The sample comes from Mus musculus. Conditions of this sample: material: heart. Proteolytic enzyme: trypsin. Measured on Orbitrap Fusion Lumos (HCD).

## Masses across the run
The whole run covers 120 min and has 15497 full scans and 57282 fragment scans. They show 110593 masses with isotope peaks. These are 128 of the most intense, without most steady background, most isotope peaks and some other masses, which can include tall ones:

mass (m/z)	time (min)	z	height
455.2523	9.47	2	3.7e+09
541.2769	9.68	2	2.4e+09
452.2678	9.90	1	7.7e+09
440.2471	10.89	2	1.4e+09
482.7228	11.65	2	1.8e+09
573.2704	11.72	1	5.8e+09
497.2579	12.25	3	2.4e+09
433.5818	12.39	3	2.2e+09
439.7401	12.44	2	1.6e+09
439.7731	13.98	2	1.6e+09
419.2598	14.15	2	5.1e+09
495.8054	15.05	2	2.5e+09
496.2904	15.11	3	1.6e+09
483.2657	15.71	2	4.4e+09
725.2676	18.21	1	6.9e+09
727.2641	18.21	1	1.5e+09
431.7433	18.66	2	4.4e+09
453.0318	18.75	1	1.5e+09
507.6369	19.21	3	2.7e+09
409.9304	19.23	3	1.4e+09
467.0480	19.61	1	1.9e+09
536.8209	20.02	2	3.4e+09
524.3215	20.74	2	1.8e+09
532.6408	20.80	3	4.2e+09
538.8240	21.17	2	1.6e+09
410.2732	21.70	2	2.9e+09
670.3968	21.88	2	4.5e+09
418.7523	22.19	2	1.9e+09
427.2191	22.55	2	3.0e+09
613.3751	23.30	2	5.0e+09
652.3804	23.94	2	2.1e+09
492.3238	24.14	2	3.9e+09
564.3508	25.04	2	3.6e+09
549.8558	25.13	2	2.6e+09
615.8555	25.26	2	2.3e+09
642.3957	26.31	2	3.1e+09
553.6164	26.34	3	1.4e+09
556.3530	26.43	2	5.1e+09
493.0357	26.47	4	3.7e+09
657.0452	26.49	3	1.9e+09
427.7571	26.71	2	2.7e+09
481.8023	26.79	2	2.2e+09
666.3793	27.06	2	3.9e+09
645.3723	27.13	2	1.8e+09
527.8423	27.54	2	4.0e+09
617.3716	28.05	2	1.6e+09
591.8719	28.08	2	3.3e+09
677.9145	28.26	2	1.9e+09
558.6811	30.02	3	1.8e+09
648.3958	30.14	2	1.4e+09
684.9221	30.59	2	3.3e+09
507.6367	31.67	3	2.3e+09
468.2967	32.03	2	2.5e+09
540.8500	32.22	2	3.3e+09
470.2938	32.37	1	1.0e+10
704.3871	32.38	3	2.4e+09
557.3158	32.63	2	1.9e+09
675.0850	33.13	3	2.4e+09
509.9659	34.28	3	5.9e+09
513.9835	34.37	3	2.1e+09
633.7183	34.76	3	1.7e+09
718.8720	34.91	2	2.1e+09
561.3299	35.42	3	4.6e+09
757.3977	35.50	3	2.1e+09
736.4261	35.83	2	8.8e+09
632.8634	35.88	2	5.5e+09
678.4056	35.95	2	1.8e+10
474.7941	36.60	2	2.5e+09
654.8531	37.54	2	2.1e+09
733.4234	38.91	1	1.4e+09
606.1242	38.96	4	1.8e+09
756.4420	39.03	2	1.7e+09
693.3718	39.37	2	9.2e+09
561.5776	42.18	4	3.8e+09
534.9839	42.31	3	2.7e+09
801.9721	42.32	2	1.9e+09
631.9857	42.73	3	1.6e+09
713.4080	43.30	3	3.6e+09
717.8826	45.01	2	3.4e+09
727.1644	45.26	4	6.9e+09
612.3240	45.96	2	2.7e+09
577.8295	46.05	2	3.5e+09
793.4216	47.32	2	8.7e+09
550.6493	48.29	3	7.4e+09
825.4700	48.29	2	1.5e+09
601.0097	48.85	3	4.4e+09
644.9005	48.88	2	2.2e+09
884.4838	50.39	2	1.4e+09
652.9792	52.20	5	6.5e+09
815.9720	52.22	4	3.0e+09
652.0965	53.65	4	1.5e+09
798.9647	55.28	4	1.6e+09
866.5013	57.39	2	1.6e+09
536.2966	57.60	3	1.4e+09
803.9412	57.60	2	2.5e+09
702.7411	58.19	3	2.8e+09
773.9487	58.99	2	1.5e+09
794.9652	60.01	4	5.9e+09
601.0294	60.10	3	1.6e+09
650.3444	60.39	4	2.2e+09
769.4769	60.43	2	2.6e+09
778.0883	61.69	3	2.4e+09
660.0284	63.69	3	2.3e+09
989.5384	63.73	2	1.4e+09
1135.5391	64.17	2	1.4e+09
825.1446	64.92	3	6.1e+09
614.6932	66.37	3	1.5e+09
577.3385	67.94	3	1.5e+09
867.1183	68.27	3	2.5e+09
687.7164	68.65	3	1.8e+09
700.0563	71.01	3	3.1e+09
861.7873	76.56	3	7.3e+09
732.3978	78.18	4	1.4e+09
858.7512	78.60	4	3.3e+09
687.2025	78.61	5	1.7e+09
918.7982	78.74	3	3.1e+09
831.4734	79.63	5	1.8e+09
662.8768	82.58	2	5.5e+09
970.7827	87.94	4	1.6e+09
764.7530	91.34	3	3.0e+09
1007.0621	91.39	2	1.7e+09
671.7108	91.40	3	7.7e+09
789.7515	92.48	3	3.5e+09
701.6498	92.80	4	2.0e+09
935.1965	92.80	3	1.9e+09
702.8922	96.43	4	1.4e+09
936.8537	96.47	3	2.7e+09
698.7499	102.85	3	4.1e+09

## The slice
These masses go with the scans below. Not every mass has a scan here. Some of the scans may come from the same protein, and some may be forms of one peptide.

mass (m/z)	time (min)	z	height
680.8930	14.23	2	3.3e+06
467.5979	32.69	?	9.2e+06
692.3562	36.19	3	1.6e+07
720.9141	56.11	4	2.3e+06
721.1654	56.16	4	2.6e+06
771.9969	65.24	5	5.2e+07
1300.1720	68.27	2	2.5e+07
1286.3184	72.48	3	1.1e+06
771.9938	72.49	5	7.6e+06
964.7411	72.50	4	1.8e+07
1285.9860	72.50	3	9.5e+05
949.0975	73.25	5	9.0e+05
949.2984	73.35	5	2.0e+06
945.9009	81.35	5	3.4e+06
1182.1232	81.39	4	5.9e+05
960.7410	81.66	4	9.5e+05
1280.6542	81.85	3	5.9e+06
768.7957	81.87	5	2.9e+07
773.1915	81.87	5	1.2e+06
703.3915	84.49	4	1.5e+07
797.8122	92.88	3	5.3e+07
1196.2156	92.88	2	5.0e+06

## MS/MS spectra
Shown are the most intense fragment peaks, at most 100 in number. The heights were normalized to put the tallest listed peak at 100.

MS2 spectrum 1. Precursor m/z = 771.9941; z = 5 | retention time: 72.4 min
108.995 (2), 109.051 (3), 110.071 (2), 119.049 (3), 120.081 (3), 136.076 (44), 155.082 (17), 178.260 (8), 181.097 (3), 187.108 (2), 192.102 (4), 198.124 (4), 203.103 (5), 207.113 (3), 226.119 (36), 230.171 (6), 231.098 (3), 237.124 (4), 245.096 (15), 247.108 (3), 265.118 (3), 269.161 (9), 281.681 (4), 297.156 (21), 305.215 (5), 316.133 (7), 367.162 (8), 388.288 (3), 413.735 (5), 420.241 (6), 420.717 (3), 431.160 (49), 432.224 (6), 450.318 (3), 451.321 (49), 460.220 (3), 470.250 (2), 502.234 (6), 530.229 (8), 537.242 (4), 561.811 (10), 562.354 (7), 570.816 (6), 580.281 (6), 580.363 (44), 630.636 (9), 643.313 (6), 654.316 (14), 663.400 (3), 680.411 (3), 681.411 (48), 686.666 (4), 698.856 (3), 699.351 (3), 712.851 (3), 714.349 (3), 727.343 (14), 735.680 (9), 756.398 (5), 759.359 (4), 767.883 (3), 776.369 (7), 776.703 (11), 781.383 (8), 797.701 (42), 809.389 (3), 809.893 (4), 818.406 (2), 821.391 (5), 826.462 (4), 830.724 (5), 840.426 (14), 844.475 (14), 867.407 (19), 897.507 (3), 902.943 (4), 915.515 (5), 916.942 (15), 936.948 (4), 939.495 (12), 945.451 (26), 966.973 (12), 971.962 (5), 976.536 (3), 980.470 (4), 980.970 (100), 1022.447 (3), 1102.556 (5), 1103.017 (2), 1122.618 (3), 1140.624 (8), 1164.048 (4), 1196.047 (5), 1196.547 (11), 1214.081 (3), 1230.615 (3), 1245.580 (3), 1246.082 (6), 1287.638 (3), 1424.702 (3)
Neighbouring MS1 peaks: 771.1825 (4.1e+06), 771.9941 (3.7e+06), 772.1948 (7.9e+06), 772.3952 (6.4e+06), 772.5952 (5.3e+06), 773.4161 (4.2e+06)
Top candidate: (+304.21)-DC(+57.02)FIVYQGHHGDVGAPM(+15.99)ADVILPGAAYTEK(+304.21)
Match confidence: 99%
Protein: NADH-ubiquinone oxidoreductase 75 kDa subunit, mitochondrial (Ndufs1, Q91VD9)
Fragment assignments: 980.970 = b15(2+) | 451.321 = y1 | 431.160 = int(PM(+15.99)AD) | 681.411 = y3 | 136.076 = immonium Y | 580.363 = y2 | 797.701 = b19(3+) | 226.119 = int(GAP) | 945.451 = b14(2+) | 297.156 = int(PGAA) | 867.407 = b12(2+) | 155.082 = int(PG) | 245.096 = int(PM(+15.99)) | 916.942 = b13(2+) | 727.343 = b3 | 840.426 = b4 | 654.316 = b15(3+) | 844.475 = y4 | 939.495 = b5 | 1196.547 = b19(2+) isotope | 561.811 = y8-H2O(2+) | 735.680 = b17(3+) | 630.636 = b14(3+) | 530.229 = int(PM(+15.99)ADV) | 781.383 = b10(2+) | 1140.624 = y8 | 562.354 = y2-H2O | 316.133 = int(APM(+15.99)) | 570.816 = y8(2+) | 420.241 = b1 | 1246.082 = b20(2+) isotope | 643.313 = int(PM(+15.99)ADVI) | 830.724 = b20(3+) | 1196.047 = b19(2+) | 971.962 = b15-H2O(2+) | 915.515 = y5 | 413.735 = y4-H2O(2+) | 305.215 = cleaved tag | 203.103 = int(TE-CO) | 1102.556 = b6 | 809.893 = b11(2+) | 281.681 = y2-H2O(2+) | 826.462 = y13(2+) | 237.124 = int(YT-CO) | 759.359 = b18(3+) | 686.666 = b16(3+) | 1122.618 = y8-H2O | 120.081 = immonium F | 663.400 = y3-H2O | 231.098 = int(TE) | 1245.580 = b20(2+) | 712.851 = b9(2+) | 1287.638 = b8 | 1230.615 = b7 | 699.351 = a3 | 460.220 = int(PGAAY) | 247.108 = int(YT-H2O) | 897.507 = y5-H2O | 265.118 = int(YT) | 1424.702 = b9 | 1103.017 = b17(2+) | 110.071 = immonium H

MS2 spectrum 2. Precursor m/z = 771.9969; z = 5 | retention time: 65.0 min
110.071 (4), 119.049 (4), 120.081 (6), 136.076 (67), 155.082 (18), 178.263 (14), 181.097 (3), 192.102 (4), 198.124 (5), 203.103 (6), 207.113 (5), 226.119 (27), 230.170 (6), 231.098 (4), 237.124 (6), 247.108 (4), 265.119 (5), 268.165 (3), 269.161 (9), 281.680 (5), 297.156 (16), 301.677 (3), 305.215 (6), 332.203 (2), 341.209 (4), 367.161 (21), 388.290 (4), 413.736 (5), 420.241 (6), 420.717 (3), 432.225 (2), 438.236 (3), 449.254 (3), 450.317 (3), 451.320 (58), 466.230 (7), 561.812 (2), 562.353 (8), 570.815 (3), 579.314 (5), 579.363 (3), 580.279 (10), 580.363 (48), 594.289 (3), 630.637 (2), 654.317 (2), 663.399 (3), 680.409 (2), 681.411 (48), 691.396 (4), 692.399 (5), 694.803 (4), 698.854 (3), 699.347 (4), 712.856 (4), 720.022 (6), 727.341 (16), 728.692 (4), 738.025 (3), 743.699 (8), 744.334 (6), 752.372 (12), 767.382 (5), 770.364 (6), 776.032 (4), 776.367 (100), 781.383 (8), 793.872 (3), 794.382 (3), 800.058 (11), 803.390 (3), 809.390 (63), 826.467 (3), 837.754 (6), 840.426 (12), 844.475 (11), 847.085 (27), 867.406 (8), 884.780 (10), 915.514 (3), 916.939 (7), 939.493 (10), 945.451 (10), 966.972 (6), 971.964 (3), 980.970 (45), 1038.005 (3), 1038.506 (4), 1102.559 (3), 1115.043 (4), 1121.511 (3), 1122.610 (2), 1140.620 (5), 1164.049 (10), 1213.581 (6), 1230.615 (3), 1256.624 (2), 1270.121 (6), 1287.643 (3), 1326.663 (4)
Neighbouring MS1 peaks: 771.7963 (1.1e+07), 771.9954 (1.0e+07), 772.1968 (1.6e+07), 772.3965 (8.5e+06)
Same precursor as scan 1, but 7 min earlier. Shared peaks include that scan's y1, y2, y3, y4, y5, y8, y8(2+) and y13(2+).
Top candidate: (+304.21)-DC(+57.02)FIVYQGHHGDVGAPM(+15.99)ADVILPGAAYTEK(+304.21)
Match confidence: 99%
Protein: NADH-ubiquinone oxidoreductase 75 kDa subunit, mitochondrial (Ndufs1, Q91VD9)
Fragment assignments: 136.076 = immonium Y | 451.320 = y1 | 580.363 = y2 | 681.411 = y3 | 980.970 = b15(2+) | 226.119 = int(GAP) | 155.082 = int(PG) | 297.156 = int(PGAA) | 727.341 = b3 | 840.426 = b4 | 844.475 = y4 | 945.451 = b14(2+) | 939.493 = b5 | 867.406 = b12(2+) | 781.383 = b10(2+) | 562.353 = y2-H2O | 916.939 = b13(2+) | 1213.581 = b7-NH3 | 420.241 = b1 | 305.215 = cleaved tag | 120.081 = immonium F | 203.103 = int(TE-CO) | 237.124 = int(YT-CO) | 265.119 = int(YT) | 281.680 = y2-H2O(2+) | 413.736 = y4-H2O(2+) | 1140.620 = y8 | 231.098 = int(TE) | 699.347 = a3 | 712.856 = b9(2+) | 341.209 = y3(2+) | 110.071 = immonium H | 247.108 = int(YT-H2O) | 570.815 = y8(2+) | 826.467 = y13(2+) | 1287.643 = b8 | 915.514 = y5 | 449.254 = y5-H2O(2+) | 268.165 = int(LPG) | 1230.615 = b7 | 971.964 = b15-H2O(2+) | 1102.559 = b6 | 663.399 = y3-H2O | 630.637 = b14(3+) | 561.812 = y8-H2O(2+) | 332.203 = y3-H2O(2+) | 654.317 = b15(3+) | 1122.610 = y8-H2O

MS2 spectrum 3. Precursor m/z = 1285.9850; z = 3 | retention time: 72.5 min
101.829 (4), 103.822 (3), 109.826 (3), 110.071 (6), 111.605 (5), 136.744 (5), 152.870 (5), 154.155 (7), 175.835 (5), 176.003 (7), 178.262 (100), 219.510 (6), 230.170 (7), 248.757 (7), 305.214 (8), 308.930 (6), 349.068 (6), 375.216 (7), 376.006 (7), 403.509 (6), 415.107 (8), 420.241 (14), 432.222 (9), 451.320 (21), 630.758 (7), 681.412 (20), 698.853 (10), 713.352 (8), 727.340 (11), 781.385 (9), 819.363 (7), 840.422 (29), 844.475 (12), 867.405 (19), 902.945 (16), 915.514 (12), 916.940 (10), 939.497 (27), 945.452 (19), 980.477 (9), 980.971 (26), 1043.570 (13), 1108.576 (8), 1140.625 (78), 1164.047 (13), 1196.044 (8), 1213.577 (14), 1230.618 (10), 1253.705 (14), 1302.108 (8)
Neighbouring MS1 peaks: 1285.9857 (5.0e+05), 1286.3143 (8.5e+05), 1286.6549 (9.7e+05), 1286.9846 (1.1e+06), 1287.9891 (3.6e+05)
Same neutral mass as scan 1, at another charge and at about the same time. Recurring here: scan 1's b14(2+), b15(2+), b19(2+), y1, y3, y4, y5 and y8.
Top candidate: (+304.21)-DC(+57.02)FIVYQGHHGDVGAPM(+15.99)ADVILPGAAYTEK(+304.21)
Match confidence: 99%
Protein: NADH-ubiquinone oxidoreductase 75 kDa subunit, mitochondrial (Ndufs1, Q91VD9)
Fragment assignments: 1140.625 = y8 | 840.422 = b4 | 939.497 = b5 | 980.971 = b15(2+) | 451.320 = y1 | 681.412 = y3 | 945.452 = b14(2+) | 867.405 = b12(2+) | 1253.705 = y9 | 420.241 = b1 | 1043.570 = y7 | 915.514 = y5 | 844.475 = y4 | 727.340 = b3 | 1230.618 = b7 | 916.940 = b13(2+) | 781.385 = b10(2+) | 1196.044 = b19(2+) | 305.214 = cleaved tag | 110.071 = immonium H

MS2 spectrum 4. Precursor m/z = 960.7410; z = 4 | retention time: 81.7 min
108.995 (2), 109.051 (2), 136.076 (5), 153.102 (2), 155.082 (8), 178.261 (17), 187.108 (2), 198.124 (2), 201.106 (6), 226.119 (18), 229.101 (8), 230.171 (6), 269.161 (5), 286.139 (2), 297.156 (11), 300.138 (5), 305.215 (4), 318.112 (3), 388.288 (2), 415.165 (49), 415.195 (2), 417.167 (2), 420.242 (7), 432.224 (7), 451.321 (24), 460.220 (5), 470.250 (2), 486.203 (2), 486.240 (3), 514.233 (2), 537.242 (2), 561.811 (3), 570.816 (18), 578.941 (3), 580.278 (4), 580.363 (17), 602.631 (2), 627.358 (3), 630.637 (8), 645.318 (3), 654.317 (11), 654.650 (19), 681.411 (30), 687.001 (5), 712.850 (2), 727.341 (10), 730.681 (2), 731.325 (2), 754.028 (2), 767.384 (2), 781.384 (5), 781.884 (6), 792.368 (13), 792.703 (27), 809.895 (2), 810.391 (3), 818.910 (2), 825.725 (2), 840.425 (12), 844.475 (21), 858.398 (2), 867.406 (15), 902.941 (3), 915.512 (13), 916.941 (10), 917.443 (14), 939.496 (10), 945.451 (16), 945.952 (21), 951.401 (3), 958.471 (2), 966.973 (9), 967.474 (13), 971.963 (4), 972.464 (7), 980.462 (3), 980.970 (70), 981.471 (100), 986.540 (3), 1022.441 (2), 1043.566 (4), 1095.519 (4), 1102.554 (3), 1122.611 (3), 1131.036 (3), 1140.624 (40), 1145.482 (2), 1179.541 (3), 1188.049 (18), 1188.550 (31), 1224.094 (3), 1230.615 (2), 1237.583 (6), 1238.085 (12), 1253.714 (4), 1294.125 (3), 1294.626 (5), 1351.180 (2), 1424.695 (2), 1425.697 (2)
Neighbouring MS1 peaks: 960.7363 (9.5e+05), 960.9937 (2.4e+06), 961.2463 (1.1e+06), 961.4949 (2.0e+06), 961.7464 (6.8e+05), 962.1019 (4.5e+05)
Compared with scan 3, this peptide measures about 16.00 Da lighter. Recurring here: that scan's b15(2+), y1, y3, y4, y5, y7, y8 and y9. Shifted by that mass, divided by the ion's charge: scan 3's b19(2+) to 1188.049.
Top candidate: (+304.21)-DC(+57.02)FIVYQGHHGDVGAPMADVILPGAAYTEK(+304.21)
Match confidence: 99%
Protein: NADH-ubiquinone oxidoreductase 75 kDa subunit, mitochondrial (Ndufs1, Q91VD9)
Fragment assignments: 981.471 = b15(2+) isotope | 980.970 = b15(2+) | 415.165 = int(PMAD) | 1140.624 = y8 | 1188.550 = b19(2+) isotope | 681.411 = y3 | 792.703 = b19(3+) isotope | 451.321 = y1 | 945.952 = b14(2+) isotope | 844.475 = y4 | 654.650 = b15(3+) isotope | 570.816 = y8(2+) | 1188.049 = b19(2+) | 226.119 = int(GAP) | 580.363 = y2 | 945.451 = b14(2+) | 867.406 = b12(2+) | 917.443 = b13(2+) isotope | 915.512 = y5 | 792.368 = b19(3+) | 1238.085 = b20(2+) isotope | 840.425 = b4 | 297.156 = int(PGAA) | 654.317 = b15(3+) | 939.496 = b5 | 916.941 = b13(2+) | 727.341 = b3 | 155.082 = int(PG) | 630.637 = b14(3+) | 229.101 = int(PM) | 972.464 = b15-NH3(2+) | 420.242 = b1 | 201.106 = int(PM-CO) | 1237.583 = b20(2+) | 781.884 = b10(2+) isotope | 300.138 = int(APM) | 1294.626 = b21(2+) isotope | 136.076 = immonium Y | 781.384 = b10(2+) | 460.220 = int(PGAAY) | 1043.566 = y7 | 1253.714 = y9 | 971.963 = b15-H2O(2+) | 580.278 = b2 | 305.215 = cleaved tag | 627.358 = y9(2+) | 986.540 = y6 | 561.811 = y8-H2O(2+) | 1102.554 = b6 | 1122.611 = y8-H2O | 810.391 = b11(2+) isotope | 1294.125 = b21(2+) | 318.112 = int(MAD) | 1179.541 = b19-NH3(2+) | 858.398 = b12-H2O(2+) | 1425.697 = b9 isotope | 514.233 = int(PMADV) | 809.895 = b11(2+) | 712.850 = b9(2+) | 1230.615 = b7 | 1424.695 = b9 | 286.139 = int(ADV) | 754.028 = b18(3+)

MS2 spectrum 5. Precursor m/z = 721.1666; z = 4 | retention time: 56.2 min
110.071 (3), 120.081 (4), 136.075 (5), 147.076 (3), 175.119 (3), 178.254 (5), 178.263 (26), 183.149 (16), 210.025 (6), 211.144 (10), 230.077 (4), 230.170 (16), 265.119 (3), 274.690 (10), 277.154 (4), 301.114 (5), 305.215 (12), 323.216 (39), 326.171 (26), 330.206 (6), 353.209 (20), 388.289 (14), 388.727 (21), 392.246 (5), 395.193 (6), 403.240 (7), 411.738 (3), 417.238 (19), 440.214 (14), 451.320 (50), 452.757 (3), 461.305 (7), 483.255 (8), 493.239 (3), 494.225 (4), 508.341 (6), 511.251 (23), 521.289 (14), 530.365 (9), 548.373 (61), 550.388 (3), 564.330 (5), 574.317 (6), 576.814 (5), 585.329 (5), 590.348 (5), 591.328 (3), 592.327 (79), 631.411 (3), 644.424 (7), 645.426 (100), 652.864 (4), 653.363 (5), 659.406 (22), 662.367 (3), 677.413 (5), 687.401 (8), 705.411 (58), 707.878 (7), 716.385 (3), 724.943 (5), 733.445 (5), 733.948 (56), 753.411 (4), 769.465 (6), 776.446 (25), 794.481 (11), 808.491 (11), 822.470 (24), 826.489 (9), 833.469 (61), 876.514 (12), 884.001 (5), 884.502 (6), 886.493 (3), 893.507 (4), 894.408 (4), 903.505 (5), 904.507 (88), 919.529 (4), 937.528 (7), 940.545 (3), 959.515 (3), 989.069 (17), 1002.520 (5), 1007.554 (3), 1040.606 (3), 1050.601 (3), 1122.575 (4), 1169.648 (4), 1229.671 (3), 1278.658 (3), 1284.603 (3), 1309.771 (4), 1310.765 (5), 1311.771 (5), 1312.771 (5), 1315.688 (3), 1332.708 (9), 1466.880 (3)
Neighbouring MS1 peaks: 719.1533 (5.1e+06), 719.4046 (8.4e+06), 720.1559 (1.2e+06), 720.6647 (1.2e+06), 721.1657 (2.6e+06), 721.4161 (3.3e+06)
Top candidate: (+304.21)-SEALAGAPLDNAPK(+304.21)EYPPK(+304.21) with an M+1 precursor
Match confidence: 99%
Protein: Large ribosomal subunit protein bL12m (Mrpl12, Q9DB15)
Fragment assignments: 645.426 = y3 | 904.507 = b7 | 592.327 = b3 | 833.469 = b6 | 548.373 = y2 | 705.411 = b4 | 733.948 = y7(2+) | 451.320 = y1 | 323.216 = y3(2+) | 326.171 = int(PLD) | 776.446 = b5 | 822.470 = int(PK(+304.21)EY) | 511.251 = int(PLDNA) | 659.406 = int(PK(+304.21)E) | 989.069 = y12(2+) | 183.149 = int(PL-CO) | 440.214 = int(PLDN) | 521.289 = b2 | 876.514 = a7 | 305.215 = cleaved tag | 808.491 = y4 | 274.690 = y2(2+) | 211.144 = int(PL) | 826.489 = y9(2+) | 530.365 = y2-H2O | 687.401 = b4-H2O | 937.528 = y5 | 769.465 = y8(2+) | 574.317 = b3-H2O | 884.502 = y10(2+) isotope | 301.114 = int(DNA) | 136.075 = immonium Y | 564.330 = a3 | 392.246 = b1 | 724.943 = y7-H2O(2+) | 677.413 = a4 | 884.001 = y10(2+) | 230.077 = int(DN) | 919.529 = y5-H2O | 1229.671 = b10 | 1466.880 = y7 | 886.493 = b7-H2O | 940.545 = y11(2+)

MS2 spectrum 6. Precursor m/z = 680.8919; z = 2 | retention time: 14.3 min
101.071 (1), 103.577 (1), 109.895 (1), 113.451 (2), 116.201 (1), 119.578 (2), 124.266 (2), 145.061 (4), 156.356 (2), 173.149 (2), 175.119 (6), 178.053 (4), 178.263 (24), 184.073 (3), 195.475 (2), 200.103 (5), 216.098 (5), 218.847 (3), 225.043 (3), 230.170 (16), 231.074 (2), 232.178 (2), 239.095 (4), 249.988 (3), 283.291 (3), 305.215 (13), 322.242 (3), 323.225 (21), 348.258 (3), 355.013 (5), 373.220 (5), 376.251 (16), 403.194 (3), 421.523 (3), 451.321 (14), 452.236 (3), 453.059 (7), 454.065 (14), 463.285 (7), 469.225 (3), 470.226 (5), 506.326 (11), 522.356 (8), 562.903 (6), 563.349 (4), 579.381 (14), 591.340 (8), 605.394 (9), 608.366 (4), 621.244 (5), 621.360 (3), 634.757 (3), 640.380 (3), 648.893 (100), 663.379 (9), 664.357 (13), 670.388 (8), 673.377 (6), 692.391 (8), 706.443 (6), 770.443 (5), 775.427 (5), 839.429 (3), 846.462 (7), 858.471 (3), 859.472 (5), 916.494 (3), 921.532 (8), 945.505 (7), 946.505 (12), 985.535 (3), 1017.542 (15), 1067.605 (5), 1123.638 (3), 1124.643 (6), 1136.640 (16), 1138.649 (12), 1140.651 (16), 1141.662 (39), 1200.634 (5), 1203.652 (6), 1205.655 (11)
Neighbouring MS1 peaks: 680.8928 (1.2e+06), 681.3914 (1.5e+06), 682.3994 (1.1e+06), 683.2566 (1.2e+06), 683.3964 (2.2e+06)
Top candidate: (+304.21)-ASQTM(+15.99)AK(+304.21)
Match confidence: 90%
Protein: NADH-ubiquinone oxidoreductase 75 kDa subunit, mitochondrial (Ndufs1, Q91VD9)
Fragment assignments: 648.893 = precursor-CH4SO(2+) | 376.251 = b1 | 451.321 = y1 | 305.215 = cleaved tag | 605.394 = y3-CH4SO | 692.391 = b4 | 921.532 = y6-CH4SO | 522.356 = y2 | 591.340 = b3 | 463.285 = b2 | 846.462 = b6-CH4SO | 706.443 = y4-CH4SO | 775.427 = b5-CH4SO | 770.443 = y4 | 563.349 = a3 | 348.258 = a1 | 985.535 = y6 | 839.429 = b5 | 101.071 = immonium Q

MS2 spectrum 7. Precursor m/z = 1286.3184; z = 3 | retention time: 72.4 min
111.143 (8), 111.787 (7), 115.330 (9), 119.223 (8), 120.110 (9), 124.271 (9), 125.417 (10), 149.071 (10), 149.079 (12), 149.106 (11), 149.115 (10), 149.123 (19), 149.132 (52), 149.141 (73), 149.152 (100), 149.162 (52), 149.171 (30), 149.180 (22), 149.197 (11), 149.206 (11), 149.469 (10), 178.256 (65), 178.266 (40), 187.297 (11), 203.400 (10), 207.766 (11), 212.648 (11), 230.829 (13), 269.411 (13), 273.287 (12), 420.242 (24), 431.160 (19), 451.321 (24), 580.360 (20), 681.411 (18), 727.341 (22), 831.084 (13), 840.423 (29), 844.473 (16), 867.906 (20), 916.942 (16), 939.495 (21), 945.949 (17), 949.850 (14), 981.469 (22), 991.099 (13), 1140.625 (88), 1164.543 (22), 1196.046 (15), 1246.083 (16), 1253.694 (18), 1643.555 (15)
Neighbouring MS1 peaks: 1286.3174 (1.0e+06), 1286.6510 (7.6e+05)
Top candidate: (+304.21)-DC(+57.02)FIVYQGHHGDVGAPM(+15.99)ADVILPGAAYTEK(+304.21) with an M+1 precursor
Match confidence: 70%
Could also be: (+304.21)-DC(+57.02)FIVYQ(+0.98)GHHGDVGAPM(+15.99)ADVILPGAAYTEK(+304.21) (prob. 10%); (+304.21)-DC(+57.02)FIVYQGHHGDVGAP(+15.99)MADVILPGAAYTEK(+304.21) with an M+1 precursor (prob. 5%)
Protein: NADH-ubiquinone oxidoreductase 75 kDa subunit, mitochondrial (Ndufs1, Q91VD9)
Fragment assignments (top candidate): 1140.625 = y8 | 840.423 = b4 | 420.242 = b1 | 451.321 = y1 | 727.341 = b3 | 939.495 = b5 | 580.360 = y2 | 431.160 = int(PM(+15.99)AD) | 681.411 = y3 | 916.942 = b13(2+) | 844.473 = y4 | 1196.046 = b19(2+)

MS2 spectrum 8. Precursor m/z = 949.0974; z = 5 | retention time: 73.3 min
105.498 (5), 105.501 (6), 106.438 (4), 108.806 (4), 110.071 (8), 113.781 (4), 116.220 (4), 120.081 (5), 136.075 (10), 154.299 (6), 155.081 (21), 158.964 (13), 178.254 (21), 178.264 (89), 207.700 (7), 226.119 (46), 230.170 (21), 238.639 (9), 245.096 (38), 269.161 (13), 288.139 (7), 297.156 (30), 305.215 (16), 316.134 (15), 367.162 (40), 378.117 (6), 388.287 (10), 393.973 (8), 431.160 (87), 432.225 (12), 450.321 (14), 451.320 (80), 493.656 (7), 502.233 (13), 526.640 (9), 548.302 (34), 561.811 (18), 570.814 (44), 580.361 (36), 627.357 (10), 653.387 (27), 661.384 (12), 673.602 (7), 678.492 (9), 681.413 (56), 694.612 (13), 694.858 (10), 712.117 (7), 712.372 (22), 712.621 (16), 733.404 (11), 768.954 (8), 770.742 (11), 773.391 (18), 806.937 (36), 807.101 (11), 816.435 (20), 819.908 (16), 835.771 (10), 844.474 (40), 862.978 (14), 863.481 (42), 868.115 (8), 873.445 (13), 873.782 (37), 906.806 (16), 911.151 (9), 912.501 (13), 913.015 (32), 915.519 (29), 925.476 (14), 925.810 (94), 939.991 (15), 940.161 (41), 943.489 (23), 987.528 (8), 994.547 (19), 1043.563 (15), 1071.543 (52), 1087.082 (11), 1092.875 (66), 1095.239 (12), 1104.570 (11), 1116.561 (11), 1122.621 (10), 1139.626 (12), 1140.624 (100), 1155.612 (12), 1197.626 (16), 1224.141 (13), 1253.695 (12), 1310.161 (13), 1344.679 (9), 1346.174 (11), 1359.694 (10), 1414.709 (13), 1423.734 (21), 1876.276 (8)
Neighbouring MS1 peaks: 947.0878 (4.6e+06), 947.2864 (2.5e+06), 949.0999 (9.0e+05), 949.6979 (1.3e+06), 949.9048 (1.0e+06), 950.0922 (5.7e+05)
Relative to scan 2, this peptide measures about 885.50 Da heavier. The peaks in common include scan 2's y1, y2, y3, y4, y5, y8 and y8(2+). Moved by the same mass, divided by the ion's charge: scan 2's b9(2+) to 1155.612 (b14(2+) here), b10(2+) to 1224.141 (b15(2+) here), b12(2+) to 1310.161 (b17(2+) here), b13(2+) to 1359.694 (b18(2+) here), b14(3+) to 925.810 (b19(3+) here).
Top candidate: (+304.21)-QDLPK(+304.21)DC(+57.02)FIVYQGHHGDVGAPM(+15.99)ADVILPGAAYTEK(+304.21)
Match confidence: 99%
Protein: NADH-ubiquinone oxidoreductase 75 kDa subunit, mitochondrial (Ndufs1, Q91VD9)
Fragment assignments: 1140.624 = y8 | 925.810 = b19(3+) | 431.160 = int(PM(+15.99)AD) | 451.320 = y1 | 1092.875 = b24(3+) | 681.413 = y3 | 226.119 = int(GAP) | 570.814 = y8(2+) | 863.481 = b9(2+) | 844.474 = y4 | 245.096 = int(PM(+15.99)) | 873.782 = b17(3+) | 580.361 = y2 | 806.937 = b8(2+) | 548.302 = b2 | 913.015 = b10(2+) | 297.156 = int(PGAA) | 915.519 = y5 | 653.387 = b6(2+) | 155.081 = int(PG) | 1423.734 = b20(2+) | 816.435 = b15(3+) | 994.547 = b11(2+) | 561.811 = y8-H2O(2+) | 305.215 = cleaved tag | 906.806 = b18(3+) | 939.991 = y15-NH3(2+) | 1043.563 = y7 | 316.134 = int(APM(+15.99)) | 1224.141 = b15(2+) | 1414.709 = b20-H2O(2+) | 1310.161 = b17(2+) | 661.384 = b3 | 1155.612 = b14(2+) | 1253.695 = y9 | 1087.082 = b13(2+) | 770.742 = b14(3+) | 733.404 = b7(2+) | 1122.621 = y8-H2O | 136.075 = immonium Y | 1359.694 = b18(2+) | 627.357 = y9(2+) | 110.071 = immonium H | 120.081 = immonium F

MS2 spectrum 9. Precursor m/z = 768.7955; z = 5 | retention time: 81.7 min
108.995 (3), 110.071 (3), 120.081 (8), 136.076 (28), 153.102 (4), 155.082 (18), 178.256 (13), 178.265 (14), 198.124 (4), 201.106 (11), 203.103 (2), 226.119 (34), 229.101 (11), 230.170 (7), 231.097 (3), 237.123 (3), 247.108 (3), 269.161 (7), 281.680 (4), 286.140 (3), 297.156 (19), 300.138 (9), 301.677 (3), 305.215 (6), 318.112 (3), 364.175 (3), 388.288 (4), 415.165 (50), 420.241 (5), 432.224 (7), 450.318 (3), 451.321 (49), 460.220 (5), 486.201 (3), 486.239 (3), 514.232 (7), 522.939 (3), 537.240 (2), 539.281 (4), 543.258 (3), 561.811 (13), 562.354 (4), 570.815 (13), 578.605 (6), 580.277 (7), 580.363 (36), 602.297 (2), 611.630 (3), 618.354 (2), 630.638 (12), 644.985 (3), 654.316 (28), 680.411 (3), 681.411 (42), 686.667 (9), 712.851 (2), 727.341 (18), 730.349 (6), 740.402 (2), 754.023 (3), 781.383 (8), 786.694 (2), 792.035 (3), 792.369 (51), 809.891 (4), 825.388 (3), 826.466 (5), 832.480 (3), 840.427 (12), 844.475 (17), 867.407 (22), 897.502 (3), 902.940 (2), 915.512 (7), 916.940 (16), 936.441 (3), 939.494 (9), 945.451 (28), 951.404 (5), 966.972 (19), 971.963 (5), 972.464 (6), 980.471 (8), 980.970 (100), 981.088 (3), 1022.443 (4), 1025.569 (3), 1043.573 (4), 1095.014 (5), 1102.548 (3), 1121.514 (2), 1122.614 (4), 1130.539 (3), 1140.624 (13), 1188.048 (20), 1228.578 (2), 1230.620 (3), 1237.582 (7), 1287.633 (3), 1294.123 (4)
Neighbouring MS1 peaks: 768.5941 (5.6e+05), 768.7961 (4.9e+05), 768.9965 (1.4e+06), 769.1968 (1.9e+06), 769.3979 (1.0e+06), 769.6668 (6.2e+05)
The same neutral mass as scan 4, at another charge and at about the same time. The peaks in common include scan 4's y1, y2, y3, y4, y5, y7, y8 and y8(2+).
Top candidate: (+304.21)-DC(+57.02)FIVYQGHHGDVGAPMADVILPGAAYTEK(+304.21)
Match confidence: 99%
Protein: NADH-ubiquinone oxidoreductase 75 kDa subunit, mitochondrial (Ndufs1, Q91VD9)
Fragment assignments: 980.970 = b15(2+) | 792.369 = b19(3+) | 415.165 = int(PMAD) | 451.321 = y1 | 681.411 = y3 | 580.363 = y2 | 226.119 = int(GAP) | 654.316 = b15(3+) | 136.076 = immonium Y | 945.451 = b14(2+) | 867.407 = b12(2+) | 1188.048 = b19(2+) | 297.156 = int(PGAA) | 155.082 = int(PG) | 727.341 = b3 | 844.475 = y4 | 916.940 = b13(2+) | 1140.624 = y8 | 561.811 = y8-H2O(2+) | 570.815 = y8(2+) | 840.427 = b4 | 630.638 = b14(3+) | 201.106 = int(PM-CO) | 229.101 = int(PM) | 939.494 = b5 | 300.138 = int(APM) | 686.667 = b16(3+) | 781.383 = b10(2+) | 120.081 = immonium F | 580.277 = b2 | 915.512 = y5 | 1237.582 = b20(2+) | 514.232 = int(PMADV) | 972.464 = b15-NH3(2+) | 305.215 = cleaved tag | 730.349 = b17(3+) | 578.605 = b12(3+) | 420.241 = b1 | 826.466 = y13(2+) | 971.963 = b15-H2O(2+) | 1095.014 = b17(2+) | 460.220 = int(PGAAY) | 1043.573 = y7 | 1122.614 = y8-H2O | 562.354 = y2-H2O | 1294.123 = b21(2+) | 281.680 = y2-H2O(2+) | 809.891 = b11(2+) | 1102.548 = b6 | 1230.620 = b7 | 611.630 = b13(3+) | 1287.633 = b8 | 936.441 = b14-H2O(2+) | 825.388 = b20(3+) | 318.112 = int(MAD) | 1130.539 = b18(2+) | 286.140 = int(ADV) | 754.023 = b18(3+) | 897.502 = y5-H2O | 231.097 = int(TE) | 110.071 = immonium H | 1025.569 = y7-H2O | 203.103 = int(TE-CO) | 712.851 = b9(2+) | 1228.578 = b20-H2O(2+) | 618.354 = y9-H2O(2+)

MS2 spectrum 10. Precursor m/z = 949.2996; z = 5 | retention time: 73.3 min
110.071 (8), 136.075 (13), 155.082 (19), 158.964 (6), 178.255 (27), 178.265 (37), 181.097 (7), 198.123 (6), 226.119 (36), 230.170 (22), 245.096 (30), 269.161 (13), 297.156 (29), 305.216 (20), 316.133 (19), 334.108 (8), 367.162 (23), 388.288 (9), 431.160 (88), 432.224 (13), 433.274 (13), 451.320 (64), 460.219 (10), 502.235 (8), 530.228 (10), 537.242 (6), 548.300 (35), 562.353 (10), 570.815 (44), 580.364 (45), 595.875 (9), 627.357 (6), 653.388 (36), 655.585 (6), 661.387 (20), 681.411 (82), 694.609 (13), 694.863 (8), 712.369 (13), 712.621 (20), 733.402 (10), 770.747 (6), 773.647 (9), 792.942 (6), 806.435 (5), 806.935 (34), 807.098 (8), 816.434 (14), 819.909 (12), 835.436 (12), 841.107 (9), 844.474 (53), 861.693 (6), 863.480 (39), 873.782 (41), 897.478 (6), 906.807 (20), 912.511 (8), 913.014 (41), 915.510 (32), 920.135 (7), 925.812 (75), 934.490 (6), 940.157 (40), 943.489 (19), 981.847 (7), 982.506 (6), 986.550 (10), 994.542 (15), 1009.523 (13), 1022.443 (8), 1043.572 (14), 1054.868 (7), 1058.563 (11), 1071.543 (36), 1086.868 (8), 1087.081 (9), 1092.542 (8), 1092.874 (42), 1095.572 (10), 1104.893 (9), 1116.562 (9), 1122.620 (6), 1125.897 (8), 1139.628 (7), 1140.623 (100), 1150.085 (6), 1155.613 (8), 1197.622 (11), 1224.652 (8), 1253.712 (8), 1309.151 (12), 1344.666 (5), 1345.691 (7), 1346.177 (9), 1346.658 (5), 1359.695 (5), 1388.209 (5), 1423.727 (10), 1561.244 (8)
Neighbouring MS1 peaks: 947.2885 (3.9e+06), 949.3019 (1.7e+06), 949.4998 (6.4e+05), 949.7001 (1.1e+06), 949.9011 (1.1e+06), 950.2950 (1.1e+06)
Top candidate: (+304.21)-QDLPK(+304.21)DC(+57.02)FIVYQGHHGDVGAPM(+15.99)ADVILPGAAYTEK(+304.21) with an M+1 precursor
Match confidence: 85%
Could also be: (+304.21)-QDLPK(+304.21)DC(+57.02)FIVYQGHHGDVGAP(+15.99)MADVILPGAAYTEK(+304.21) with an M+1 precursor (prob. 10%)
The peaks do not settle the modification site.
Protein: NADH-ubiquinone oxidoreductase 75 kDa subunit, mitochondrial (Ndufs1, Q91VD9)
Fragment assignments (top candidate): 1140.623 = y8 | 431.160 = int(PM(+15.99)AD) | 681.411 = y3 | 925.812 = b19(3+) | 451.320 = y1 | 844.474 = y4 | 580.364 = y2 | 570.815 = y8(2+) | 1092.874 = b24(3+) | 873.782 = b17(3+) | 913.014 = b10(2+) | 863.480 = b9(2+) | 226.119 = int(GAP) | 653.388 = b6(2+) | 548.300 = b2 | 806.935 = b8(2+) | 915.510 = y5 | 245.096 = int(PM(+15.99)) | 297.156 = int(PGAA) | 906.807 = b18(3+) | 305.216 = cleaved tag | 661.387 = b3 | 316.133 = int(APM(+15.99)) | 155.082 = int(PG) | 994.542 = b11(2+) | 816.434 = b15(3+) | 1043.572 = y7 | 136.075 = immonium Y | 433.274 = b1 | 835.436 = b16(3+) | 1058.563 = b12(2+) | 986.550 = y6 | 1423.727 = b20(2+) | 562.353 = y2-H2O | 733.402 = b7(2+) | 460.219 = int(PGAAY) | 530.228 = int(PM(+15.99)ADV) | 1087.081 = b13(2+) | 595.875 = b5(2+) | 110.071 = immonium H | 1125.897 = b25(3+) | 1155.613 = b14(2+) | 334.108 = int(M(+15.99)AD) | 1253.712 = y9 | 981.847 = b21(3+) | 1122.620 = y8-H2O | 627.357 = y9(2+) | 770.747 = b14(3+) | 1388.209 = b19(2+) | 1359.695 = b18(2+)

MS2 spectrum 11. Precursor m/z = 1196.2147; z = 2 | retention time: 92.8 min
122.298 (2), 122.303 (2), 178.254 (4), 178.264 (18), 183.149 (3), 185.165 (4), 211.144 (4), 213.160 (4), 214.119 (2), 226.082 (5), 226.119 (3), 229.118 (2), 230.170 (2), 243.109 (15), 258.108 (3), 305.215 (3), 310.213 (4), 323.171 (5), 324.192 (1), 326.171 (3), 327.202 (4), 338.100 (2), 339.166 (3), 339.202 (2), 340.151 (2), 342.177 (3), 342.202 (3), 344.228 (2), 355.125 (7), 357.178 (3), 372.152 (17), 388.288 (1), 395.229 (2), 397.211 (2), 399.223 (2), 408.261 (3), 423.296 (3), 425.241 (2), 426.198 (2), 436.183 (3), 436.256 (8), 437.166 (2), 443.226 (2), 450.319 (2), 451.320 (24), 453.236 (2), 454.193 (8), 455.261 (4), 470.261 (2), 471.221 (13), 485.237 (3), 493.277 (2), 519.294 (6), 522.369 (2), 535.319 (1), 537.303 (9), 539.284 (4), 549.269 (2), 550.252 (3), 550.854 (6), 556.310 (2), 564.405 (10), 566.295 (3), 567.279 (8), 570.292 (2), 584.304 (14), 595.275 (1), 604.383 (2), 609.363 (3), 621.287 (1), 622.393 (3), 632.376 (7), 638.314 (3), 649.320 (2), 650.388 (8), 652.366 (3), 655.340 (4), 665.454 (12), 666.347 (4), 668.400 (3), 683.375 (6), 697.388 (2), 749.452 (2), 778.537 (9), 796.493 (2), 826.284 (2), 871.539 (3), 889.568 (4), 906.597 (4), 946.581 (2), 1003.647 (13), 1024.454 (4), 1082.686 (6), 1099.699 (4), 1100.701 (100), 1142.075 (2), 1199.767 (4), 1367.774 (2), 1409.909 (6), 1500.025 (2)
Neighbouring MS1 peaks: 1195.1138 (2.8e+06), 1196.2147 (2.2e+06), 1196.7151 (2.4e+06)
Top candidate: LVNQEVLADPLVPPQLTIK(+304.21)
Match confidence: 99%
Protein: NADH-ubiquinone oxidoreductase 75 kDa subunit, mitochondrial (Ndufs1, Q91VD9)
Fragment assignments: 1100.701 = y7 | 451.320 = y1 | 372.152 = int(NQE) | 243.109 = int(NQ) | 584.304 = b5 | 1003.647 = y6 | 471.221 = int(VNQE) | 665.454 = y3 | 564.405 = y2 | 537.303 = int(PPQLT) | 778.537 = y4 | 436.256 = int(PPQL) | 567.279 = b5-NH3 | 650.388 = int(PPQLTI) | 632.376 = int(PLVPPQ) | 1082.686 = y7-H2O | 1409.909 = y10 | 683.375 = b6 | 323.171 = int(PPQ) | 906.597 = y5 | 666.347 = b6-NH3 | 310.213 = int(PLV) | 327.202 = b3 | 211.144 = int(PL) | 889.568 = y5-NH3 | 1199.767 = y8 | 213.160 = b2 | 185.165 = a2 | 455.261 = b4 | 258.108 = int(QE) | 357.178 = int(QEV) | 326.171 = int(DPL) | 339.166 = int(QEV-H2O) | 342.177 = int(VNQ) | 183.149 = int(PL-CO) | 226.119 = int(PQ) | 305.215 = cleaved tag | 342.202 = int(EVL) | 566.295 = b5-H2O | 556.310 = a5 | 399.223 = int(VLAD) | 425.241 = int(DPLV) | 339.202 = int(PQL) | 229.118 = int(EV) | 470.261 = int(QEVL) | 397.211 = int(LADP) | 214.119 = int(VN) | 324.192 = int(EVL-H2O)

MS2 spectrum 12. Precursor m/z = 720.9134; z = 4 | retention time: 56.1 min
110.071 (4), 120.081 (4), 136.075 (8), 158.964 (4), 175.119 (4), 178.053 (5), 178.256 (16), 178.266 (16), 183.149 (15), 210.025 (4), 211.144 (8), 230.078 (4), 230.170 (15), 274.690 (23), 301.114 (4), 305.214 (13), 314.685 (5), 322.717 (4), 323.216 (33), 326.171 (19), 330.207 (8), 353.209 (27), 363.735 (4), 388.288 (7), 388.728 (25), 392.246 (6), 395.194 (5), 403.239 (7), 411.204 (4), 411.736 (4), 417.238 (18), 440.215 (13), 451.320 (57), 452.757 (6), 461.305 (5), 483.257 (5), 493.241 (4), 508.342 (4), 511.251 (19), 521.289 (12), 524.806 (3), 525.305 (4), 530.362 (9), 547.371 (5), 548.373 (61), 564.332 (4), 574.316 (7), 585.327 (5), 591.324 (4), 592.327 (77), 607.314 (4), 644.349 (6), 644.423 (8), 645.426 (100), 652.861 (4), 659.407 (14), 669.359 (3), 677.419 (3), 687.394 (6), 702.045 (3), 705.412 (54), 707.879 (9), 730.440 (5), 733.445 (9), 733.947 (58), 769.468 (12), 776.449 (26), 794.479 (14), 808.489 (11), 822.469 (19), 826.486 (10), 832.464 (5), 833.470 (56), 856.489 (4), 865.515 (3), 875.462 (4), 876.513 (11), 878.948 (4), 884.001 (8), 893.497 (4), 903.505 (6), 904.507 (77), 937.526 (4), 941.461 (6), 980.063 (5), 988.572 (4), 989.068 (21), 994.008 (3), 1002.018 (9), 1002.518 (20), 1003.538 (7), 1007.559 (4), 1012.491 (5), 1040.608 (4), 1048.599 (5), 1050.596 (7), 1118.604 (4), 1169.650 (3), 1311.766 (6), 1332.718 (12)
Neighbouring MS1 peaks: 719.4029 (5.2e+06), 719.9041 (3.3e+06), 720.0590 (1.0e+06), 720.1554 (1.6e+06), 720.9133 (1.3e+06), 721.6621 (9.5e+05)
Top candidate: (+304.21)-SEALAGAPLDNAPK(+304.21)EYPPK(+304.21)
Match confidence: 99%
Protein: Large ribosomal subunit protein bL12m (Mrpl12, Q9DB15)
Fragment assignments: 645.426 = y3 | 592.327 = b3 | 904.507 = b7 | 548.373 = y2 | 733.947 = y7(2+) | 451.320 = y1 | 833.470 = b6 | 705.412 = b4 | 323.216 = y3(2+) | 776.449 = b5 | 274.690 = y2(2+) | 989.068 = y12(2+) | 326.171 = int(PLD) | 511.251 = int(PLDNA) | 822.469 = int(PK(+304.21)EY) | 183.149 = int(PL-CO) | 659.407 = int(PK(+304.21)E) | 440.215 = int(PLDN) | 305.214 = cleaved tag | 769.468 = y8(2+) | 521.289 = b2 | 808.489 = y4 | 876.513 = a7 | 826.486 = y9(2+) | 530.362 = y2-H2O | 136.075 = immonium Y | 884.001 = y10(2+) | 211.144 = int(PL) | 574.316 = b3-H2O | 392.246 = b1 | 687.394 = b4-H2O | 980.063 = y12-H2O(2+) | 730.440 = int(APK(+304.21)E) | 564.332 = a3 | 230.078 = int(DN) | 301.114 = int(DNA) | 1118.604 = b16(2+) | 937.526 = y5 | 677.419 = a4

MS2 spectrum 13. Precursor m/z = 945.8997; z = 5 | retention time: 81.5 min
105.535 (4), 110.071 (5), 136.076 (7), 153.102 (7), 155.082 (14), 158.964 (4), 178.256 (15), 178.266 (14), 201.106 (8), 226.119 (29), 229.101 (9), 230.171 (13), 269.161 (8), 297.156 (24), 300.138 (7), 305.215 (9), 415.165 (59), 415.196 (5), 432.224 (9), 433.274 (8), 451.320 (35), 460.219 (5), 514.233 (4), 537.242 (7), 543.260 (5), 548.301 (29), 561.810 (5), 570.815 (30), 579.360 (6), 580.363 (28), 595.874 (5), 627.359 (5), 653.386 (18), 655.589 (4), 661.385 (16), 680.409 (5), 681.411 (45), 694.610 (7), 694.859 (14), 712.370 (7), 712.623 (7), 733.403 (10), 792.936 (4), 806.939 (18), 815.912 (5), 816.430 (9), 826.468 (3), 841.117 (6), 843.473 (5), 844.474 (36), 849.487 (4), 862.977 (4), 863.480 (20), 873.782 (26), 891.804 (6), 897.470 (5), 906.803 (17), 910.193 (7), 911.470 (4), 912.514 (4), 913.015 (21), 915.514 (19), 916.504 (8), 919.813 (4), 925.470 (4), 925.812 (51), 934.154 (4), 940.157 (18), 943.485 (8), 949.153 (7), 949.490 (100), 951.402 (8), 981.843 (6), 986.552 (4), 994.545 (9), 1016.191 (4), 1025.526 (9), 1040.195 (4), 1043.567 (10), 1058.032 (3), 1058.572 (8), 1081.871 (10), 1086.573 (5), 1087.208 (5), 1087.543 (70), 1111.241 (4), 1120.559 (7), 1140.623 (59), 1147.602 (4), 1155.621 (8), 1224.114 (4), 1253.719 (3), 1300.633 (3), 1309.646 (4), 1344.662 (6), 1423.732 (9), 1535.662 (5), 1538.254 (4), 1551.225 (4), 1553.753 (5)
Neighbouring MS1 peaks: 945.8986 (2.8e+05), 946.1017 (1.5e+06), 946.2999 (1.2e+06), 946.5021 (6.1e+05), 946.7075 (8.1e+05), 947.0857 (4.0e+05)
Compared with scan 8, this peptide measures about 15.99 Da lighter. Recurring here: that scan's y3, y4, y5, y7, y8, y8(2+), y9 and y9(2+). Moved by the same mass, divided by the ion's charge: that scan's b24(3+) to 1087.543.
Top candidate: (+304.21)-QDLPK(+304.21)DC(+57.02)FIVYQGHHGDVGAPMADVILPGAAYTEK(+304.21)
Match confidence: 99%
Protein: NADH-ubiquinone oxidoreductase 75 kDa subunit, mitochondrial (Ndufs1, Q91VD9)
Fragment assignments: 949.490 = b20(3+) | 1087.543 = b24(3+) | 415.165 = int(PMAD) | 1140.623 = y8 | 925.812 = b19(3+) | 681.411 = y3 | 844.474 = y4 | 451.320 = y1 | 570.815 = y8(2+) | 548.301 = b2 | 226.119 = int(GAP) | 580.363 = y2 | 873.782 = b17(3+) | 297.156 = int(PGAA) | 913.015 = b10(2+) | 863.480 = b9(2+) | 915.514 = y5 | 806.939 = b8(2+) | 653.386 = b6(2+) | 906.803 = b18(3+) | 661.385 = b3 | 155.082 = int(PG) | 1043.567 = y7 | 733.403 = b7(2+) | 816.430 = b15(3+) | 305.215 = cleaved tag | 229.101 = int(PM) | 1025.526 = b22(3+) | 994.545 = b11(2+) | 1423.732 = b20(2+) | 433.274 = b1 | 1155.621 = b14(2+) | 201.106 = int(PM-CO) | 1058.572 = b12(2+) | 1120.559 = b25(3+) | 136.076 = immonium Y | 300.138 = int(APM) | 981.843 = b21(3+) | 627.359 = y9(2+) | 595.874 = b5(2+) | 561.810 = y8-H2O(2+) | 110.071 = immonium H | 460.219 = int(PGAAY) | 986.552 = y6 | 514.233 = int(PMADV) | 826.468 = y13(2+) | 1253.719 = y9

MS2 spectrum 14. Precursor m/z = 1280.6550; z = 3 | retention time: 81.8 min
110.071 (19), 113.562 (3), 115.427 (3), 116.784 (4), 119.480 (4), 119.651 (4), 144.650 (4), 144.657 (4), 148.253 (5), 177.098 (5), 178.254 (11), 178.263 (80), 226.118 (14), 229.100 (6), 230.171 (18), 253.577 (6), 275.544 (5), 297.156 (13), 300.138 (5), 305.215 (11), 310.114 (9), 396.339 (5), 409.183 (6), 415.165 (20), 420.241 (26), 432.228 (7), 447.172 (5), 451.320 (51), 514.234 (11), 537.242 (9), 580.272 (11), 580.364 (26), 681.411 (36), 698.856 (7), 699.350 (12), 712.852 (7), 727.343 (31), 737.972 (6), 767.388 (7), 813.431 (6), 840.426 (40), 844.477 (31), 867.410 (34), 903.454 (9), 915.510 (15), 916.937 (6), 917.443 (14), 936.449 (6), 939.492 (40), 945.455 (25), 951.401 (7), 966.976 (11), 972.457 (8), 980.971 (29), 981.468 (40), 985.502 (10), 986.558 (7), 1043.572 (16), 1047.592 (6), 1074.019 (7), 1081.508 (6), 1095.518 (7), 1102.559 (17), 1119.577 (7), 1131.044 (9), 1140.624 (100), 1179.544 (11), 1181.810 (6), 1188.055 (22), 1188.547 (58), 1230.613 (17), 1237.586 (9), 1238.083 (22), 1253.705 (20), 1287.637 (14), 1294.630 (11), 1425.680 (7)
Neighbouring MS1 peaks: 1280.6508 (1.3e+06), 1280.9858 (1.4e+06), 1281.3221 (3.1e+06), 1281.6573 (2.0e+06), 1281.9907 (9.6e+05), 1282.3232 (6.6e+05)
The same neutral mass as scan 9, in a different charge state and at about the same time. Shared peaks include that scan's b20(2+), y1, y2, y3, y4, y5, y7 and y8.
Top candidate: (+304.21)-DC(+57.02)FIVYQGHHGDVGAPMADVILPGAAYTEK(+304.21)
Match confidence: 99%
Protein: NADH-ubiquinone oxidoreductase 75 kDa subunit, mitochondrial (Ndufs1, Q91VD9)
Fragment assignments: 1140.624 = y8 | 1188.547 = b19(2+) isotope | 451.320 = y1 | 981.468 = b15(2+) isotope | 939.492 = b5 | 840.426 = b4 | 681.411 = y3 | 867.410 = b12(2+) | 844.477 = y4 | 727.343 = b3 | 980.971 = b15(2+) | 420.241 = b1 | 580.364 = y2 | 945.455 = b14(2+) | 1188.055 = b19(2+) | 1238.083 = b20(2+) isotope | 1253.705 = y9 | 415.165 = int(PMAD) | 110.071 = immonium H | 1230.613 = b7 | 1102.559 = b6 | 1043.572 = y7 | 915.510 = y5 | 226.118 = int(GAP) | 1287.637 = b8 | 297.156 = int(PGAA) | 699.350 = a3 | 514.234 = int(PMADV) | 580.272 = b2 | 305.215 = cleaved tag | 1179.544 = b19-NH3(2+) | 1237.586 = b20(2+) | 310.114 = int(HGD) | 972.457 = b15-NH3(2+) | 986.558 = y6 | 712.852 = b9(2+) | 916.937 = b13(2+) | 936.449 = b14-H2O(2+) | 229.100 = int(PM) | 409.183 = int(HGDV) | 300.138 = int(APM) | 447.172 = int(HHGD)

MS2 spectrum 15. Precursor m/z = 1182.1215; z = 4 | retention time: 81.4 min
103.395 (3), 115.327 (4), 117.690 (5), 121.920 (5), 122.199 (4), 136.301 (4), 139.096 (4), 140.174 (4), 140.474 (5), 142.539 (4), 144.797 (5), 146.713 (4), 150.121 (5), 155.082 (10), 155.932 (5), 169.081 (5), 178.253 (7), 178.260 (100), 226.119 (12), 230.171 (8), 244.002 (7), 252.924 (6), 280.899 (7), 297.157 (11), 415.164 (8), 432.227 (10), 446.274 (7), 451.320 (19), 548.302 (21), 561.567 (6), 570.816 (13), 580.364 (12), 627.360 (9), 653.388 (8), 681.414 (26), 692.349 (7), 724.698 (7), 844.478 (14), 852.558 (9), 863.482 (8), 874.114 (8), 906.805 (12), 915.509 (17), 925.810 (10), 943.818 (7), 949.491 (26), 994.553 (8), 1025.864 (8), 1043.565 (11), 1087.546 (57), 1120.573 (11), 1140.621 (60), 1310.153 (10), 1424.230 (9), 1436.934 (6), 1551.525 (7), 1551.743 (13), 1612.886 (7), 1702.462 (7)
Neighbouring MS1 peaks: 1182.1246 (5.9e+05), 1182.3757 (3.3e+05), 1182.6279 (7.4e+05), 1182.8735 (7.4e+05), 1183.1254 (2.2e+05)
Same neutral mass as scan 13, in a different charge state and at about the same time. Recurring here: that scan's y2, y3, y4, y5, y7, y8, y8(2+) and y9(2+).
Top candidate: (+304.21)-QDLPK(+304.21)DC(+57.02)FIVYQGHHGDVGAPMADVILPGAAYTEK(+304.21)
Match confidence: 99%
Protein: NADH-ubiquinone oxidoreductase 75 kDa subunit, mitochondrial (Ndufs1, Q91VD9)
Fragment assignments: 1140.621 = y8 | 1087.546 = b24(3+) | 681.414 = y3 | 949.491 = b20(3+) | 548.302 = b2 | 451.320 = y1 | 915.509 = y5 | 844.478 = y4 | 570.816 = y8(2+) | 226.119 = int(GAP) | 906.805 = b18(3+) | 580.364 = y2 | 1043.565 = y7 | 297.157 = int(PGAA) | 1120.573 = b25(3+) | 925.810 = b19(3+) | 1310.153 = b17(2+) | 155.082 = int(PG) | 627.360 = y9(2+) | 653.388 = b6(2+) | 415.164 = int(PMAD) | 863.482 = b9(2+) | 994.553 = b11(2+) | 1612.886 = b8

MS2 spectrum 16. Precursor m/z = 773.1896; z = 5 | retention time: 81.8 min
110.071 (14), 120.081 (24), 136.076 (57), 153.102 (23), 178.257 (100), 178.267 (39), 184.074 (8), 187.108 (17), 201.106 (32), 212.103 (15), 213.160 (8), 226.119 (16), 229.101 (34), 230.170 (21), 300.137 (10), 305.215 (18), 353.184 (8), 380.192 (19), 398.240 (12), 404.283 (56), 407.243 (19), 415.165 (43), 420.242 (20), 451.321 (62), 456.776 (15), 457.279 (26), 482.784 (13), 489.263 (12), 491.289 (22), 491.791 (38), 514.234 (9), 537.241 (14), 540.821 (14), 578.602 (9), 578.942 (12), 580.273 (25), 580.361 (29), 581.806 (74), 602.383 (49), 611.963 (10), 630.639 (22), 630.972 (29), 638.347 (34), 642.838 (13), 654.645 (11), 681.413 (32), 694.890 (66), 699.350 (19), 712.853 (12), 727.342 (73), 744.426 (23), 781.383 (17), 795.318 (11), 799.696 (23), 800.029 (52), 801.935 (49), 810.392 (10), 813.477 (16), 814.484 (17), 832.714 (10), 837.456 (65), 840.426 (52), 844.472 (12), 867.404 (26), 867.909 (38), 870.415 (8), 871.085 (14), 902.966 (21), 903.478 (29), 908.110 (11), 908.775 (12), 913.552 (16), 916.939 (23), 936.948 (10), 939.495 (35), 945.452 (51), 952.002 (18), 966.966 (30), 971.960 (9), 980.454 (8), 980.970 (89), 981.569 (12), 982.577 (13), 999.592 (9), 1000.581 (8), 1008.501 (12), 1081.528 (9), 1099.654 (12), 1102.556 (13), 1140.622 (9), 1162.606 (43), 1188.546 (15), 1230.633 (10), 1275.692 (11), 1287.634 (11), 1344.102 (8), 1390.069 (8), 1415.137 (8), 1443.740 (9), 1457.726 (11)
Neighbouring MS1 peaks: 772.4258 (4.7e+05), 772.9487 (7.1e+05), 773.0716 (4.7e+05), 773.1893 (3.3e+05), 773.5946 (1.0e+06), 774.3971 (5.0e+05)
Top candidate: unassigned

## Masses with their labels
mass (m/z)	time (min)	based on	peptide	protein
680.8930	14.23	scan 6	(+304.21)-ASQTM(+15.99)AK(+304.21)	Ndufs1
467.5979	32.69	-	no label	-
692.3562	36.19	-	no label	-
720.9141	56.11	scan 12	(+304.21)-SEALAGAPLDNAPK(+304.21)EYPPK(+304.21)	Mrpl12
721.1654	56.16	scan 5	(+304.21)-SEALAGAPLDNAPK(+304.21)EYPPK(+304.21) with an M+1 precursor	Mrpl12
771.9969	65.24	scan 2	(+304.21)-DC(+57.02)FIVYQGHHGDVGAPM(+15.99)ADVILPGAAYTEK(+304.21)	Ndufs1
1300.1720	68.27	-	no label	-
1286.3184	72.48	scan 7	(+304.21)-DC(+57.02)FIVYQGHHGDVGAPM(+15.99)ADVILPGAAYTEK(+304.21) with an M+1 precursor (modification uncertain)	Ndufs1
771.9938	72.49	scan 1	(+304.21)-DC(+57.02)FIVYQGHHGDVGAPM(+15.99)ADVILPGAAYTEK(+304.21)	Ndufs1
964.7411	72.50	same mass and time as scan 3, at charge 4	(+304.21)-DC(+57.02)FIVYQGHHGDVGAPM(+15.99)ADVILPGAAYTEK(+304.21)	Ndufs1
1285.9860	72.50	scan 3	(+304.21)-DC(+57.02)FIVYQGHHGDVGAPM(+15.99)ADVILPGAAYTEK(+304.21)	Ndufs1
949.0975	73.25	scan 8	(+304.21)-QDLPK(+304.21)DC(+57.02)FIVYQGHHGDVGAPM(+15.99)ADVILPGAAYTEK(+304.21)	Ndufs1
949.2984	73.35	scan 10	(+304.21)-QDLPK(+304.21)DC(+57.02)FIVYQGHHGDVGAPM(+15.99)ADVILPGAAYTEK(+304.21) with an M+1 precursor (site uncertain)	Ndufs1
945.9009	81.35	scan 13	(+304.21)-QDLPK(+304.21)DC(+57.02)FIVYQGHHGDVGAPMADVILPGAAYTEK(+304.21)	Ndufs1
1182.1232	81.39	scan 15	(+304.21)-QDLPK(+304.21)DC(+57.02)FIVYQGHHGDVGAPMADVILPGAAYTEK(+304.21)	Ndufs1
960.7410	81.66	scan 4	(+304.21)-DC(+57.02)FIVYQGHHGDVGAPMADVILPGAAYTEK(+304.21)	Ndufs1
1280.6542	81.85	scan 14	(+304.21)-DC(+57.02)FIVYQGHHGDVGAPMADVILPGAAYTEK(+304.21)	Ndufs1
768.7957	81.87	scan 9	(+304.21)-DC(+57.02)FIVYQGHHGDVGAPMADVILPGAAYTEK(+304.21)	Ndufs1
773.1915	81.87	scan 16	no label	-
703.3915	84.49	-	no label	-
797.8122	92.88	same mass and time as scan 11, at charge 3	LVNQEVLADPLVPPQLTIK(+304.21)	Ndufs1
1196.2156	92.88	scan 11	LVNQEVLADPLVPPQLTIK(+304.21)	Ndufs1

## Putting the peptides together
- Scans 1, 2, 3, 4, 6, 7, 8, 9, 10, 11, 13, 14 and 15: 4 peptides of NADH-ubiquinone oxidoreductase 75 kDa subunit, mitochondrial (Ndufs1, Q91VD9). These scans cover residues 558-592, 674-692 and 703-709 of its 727 residues.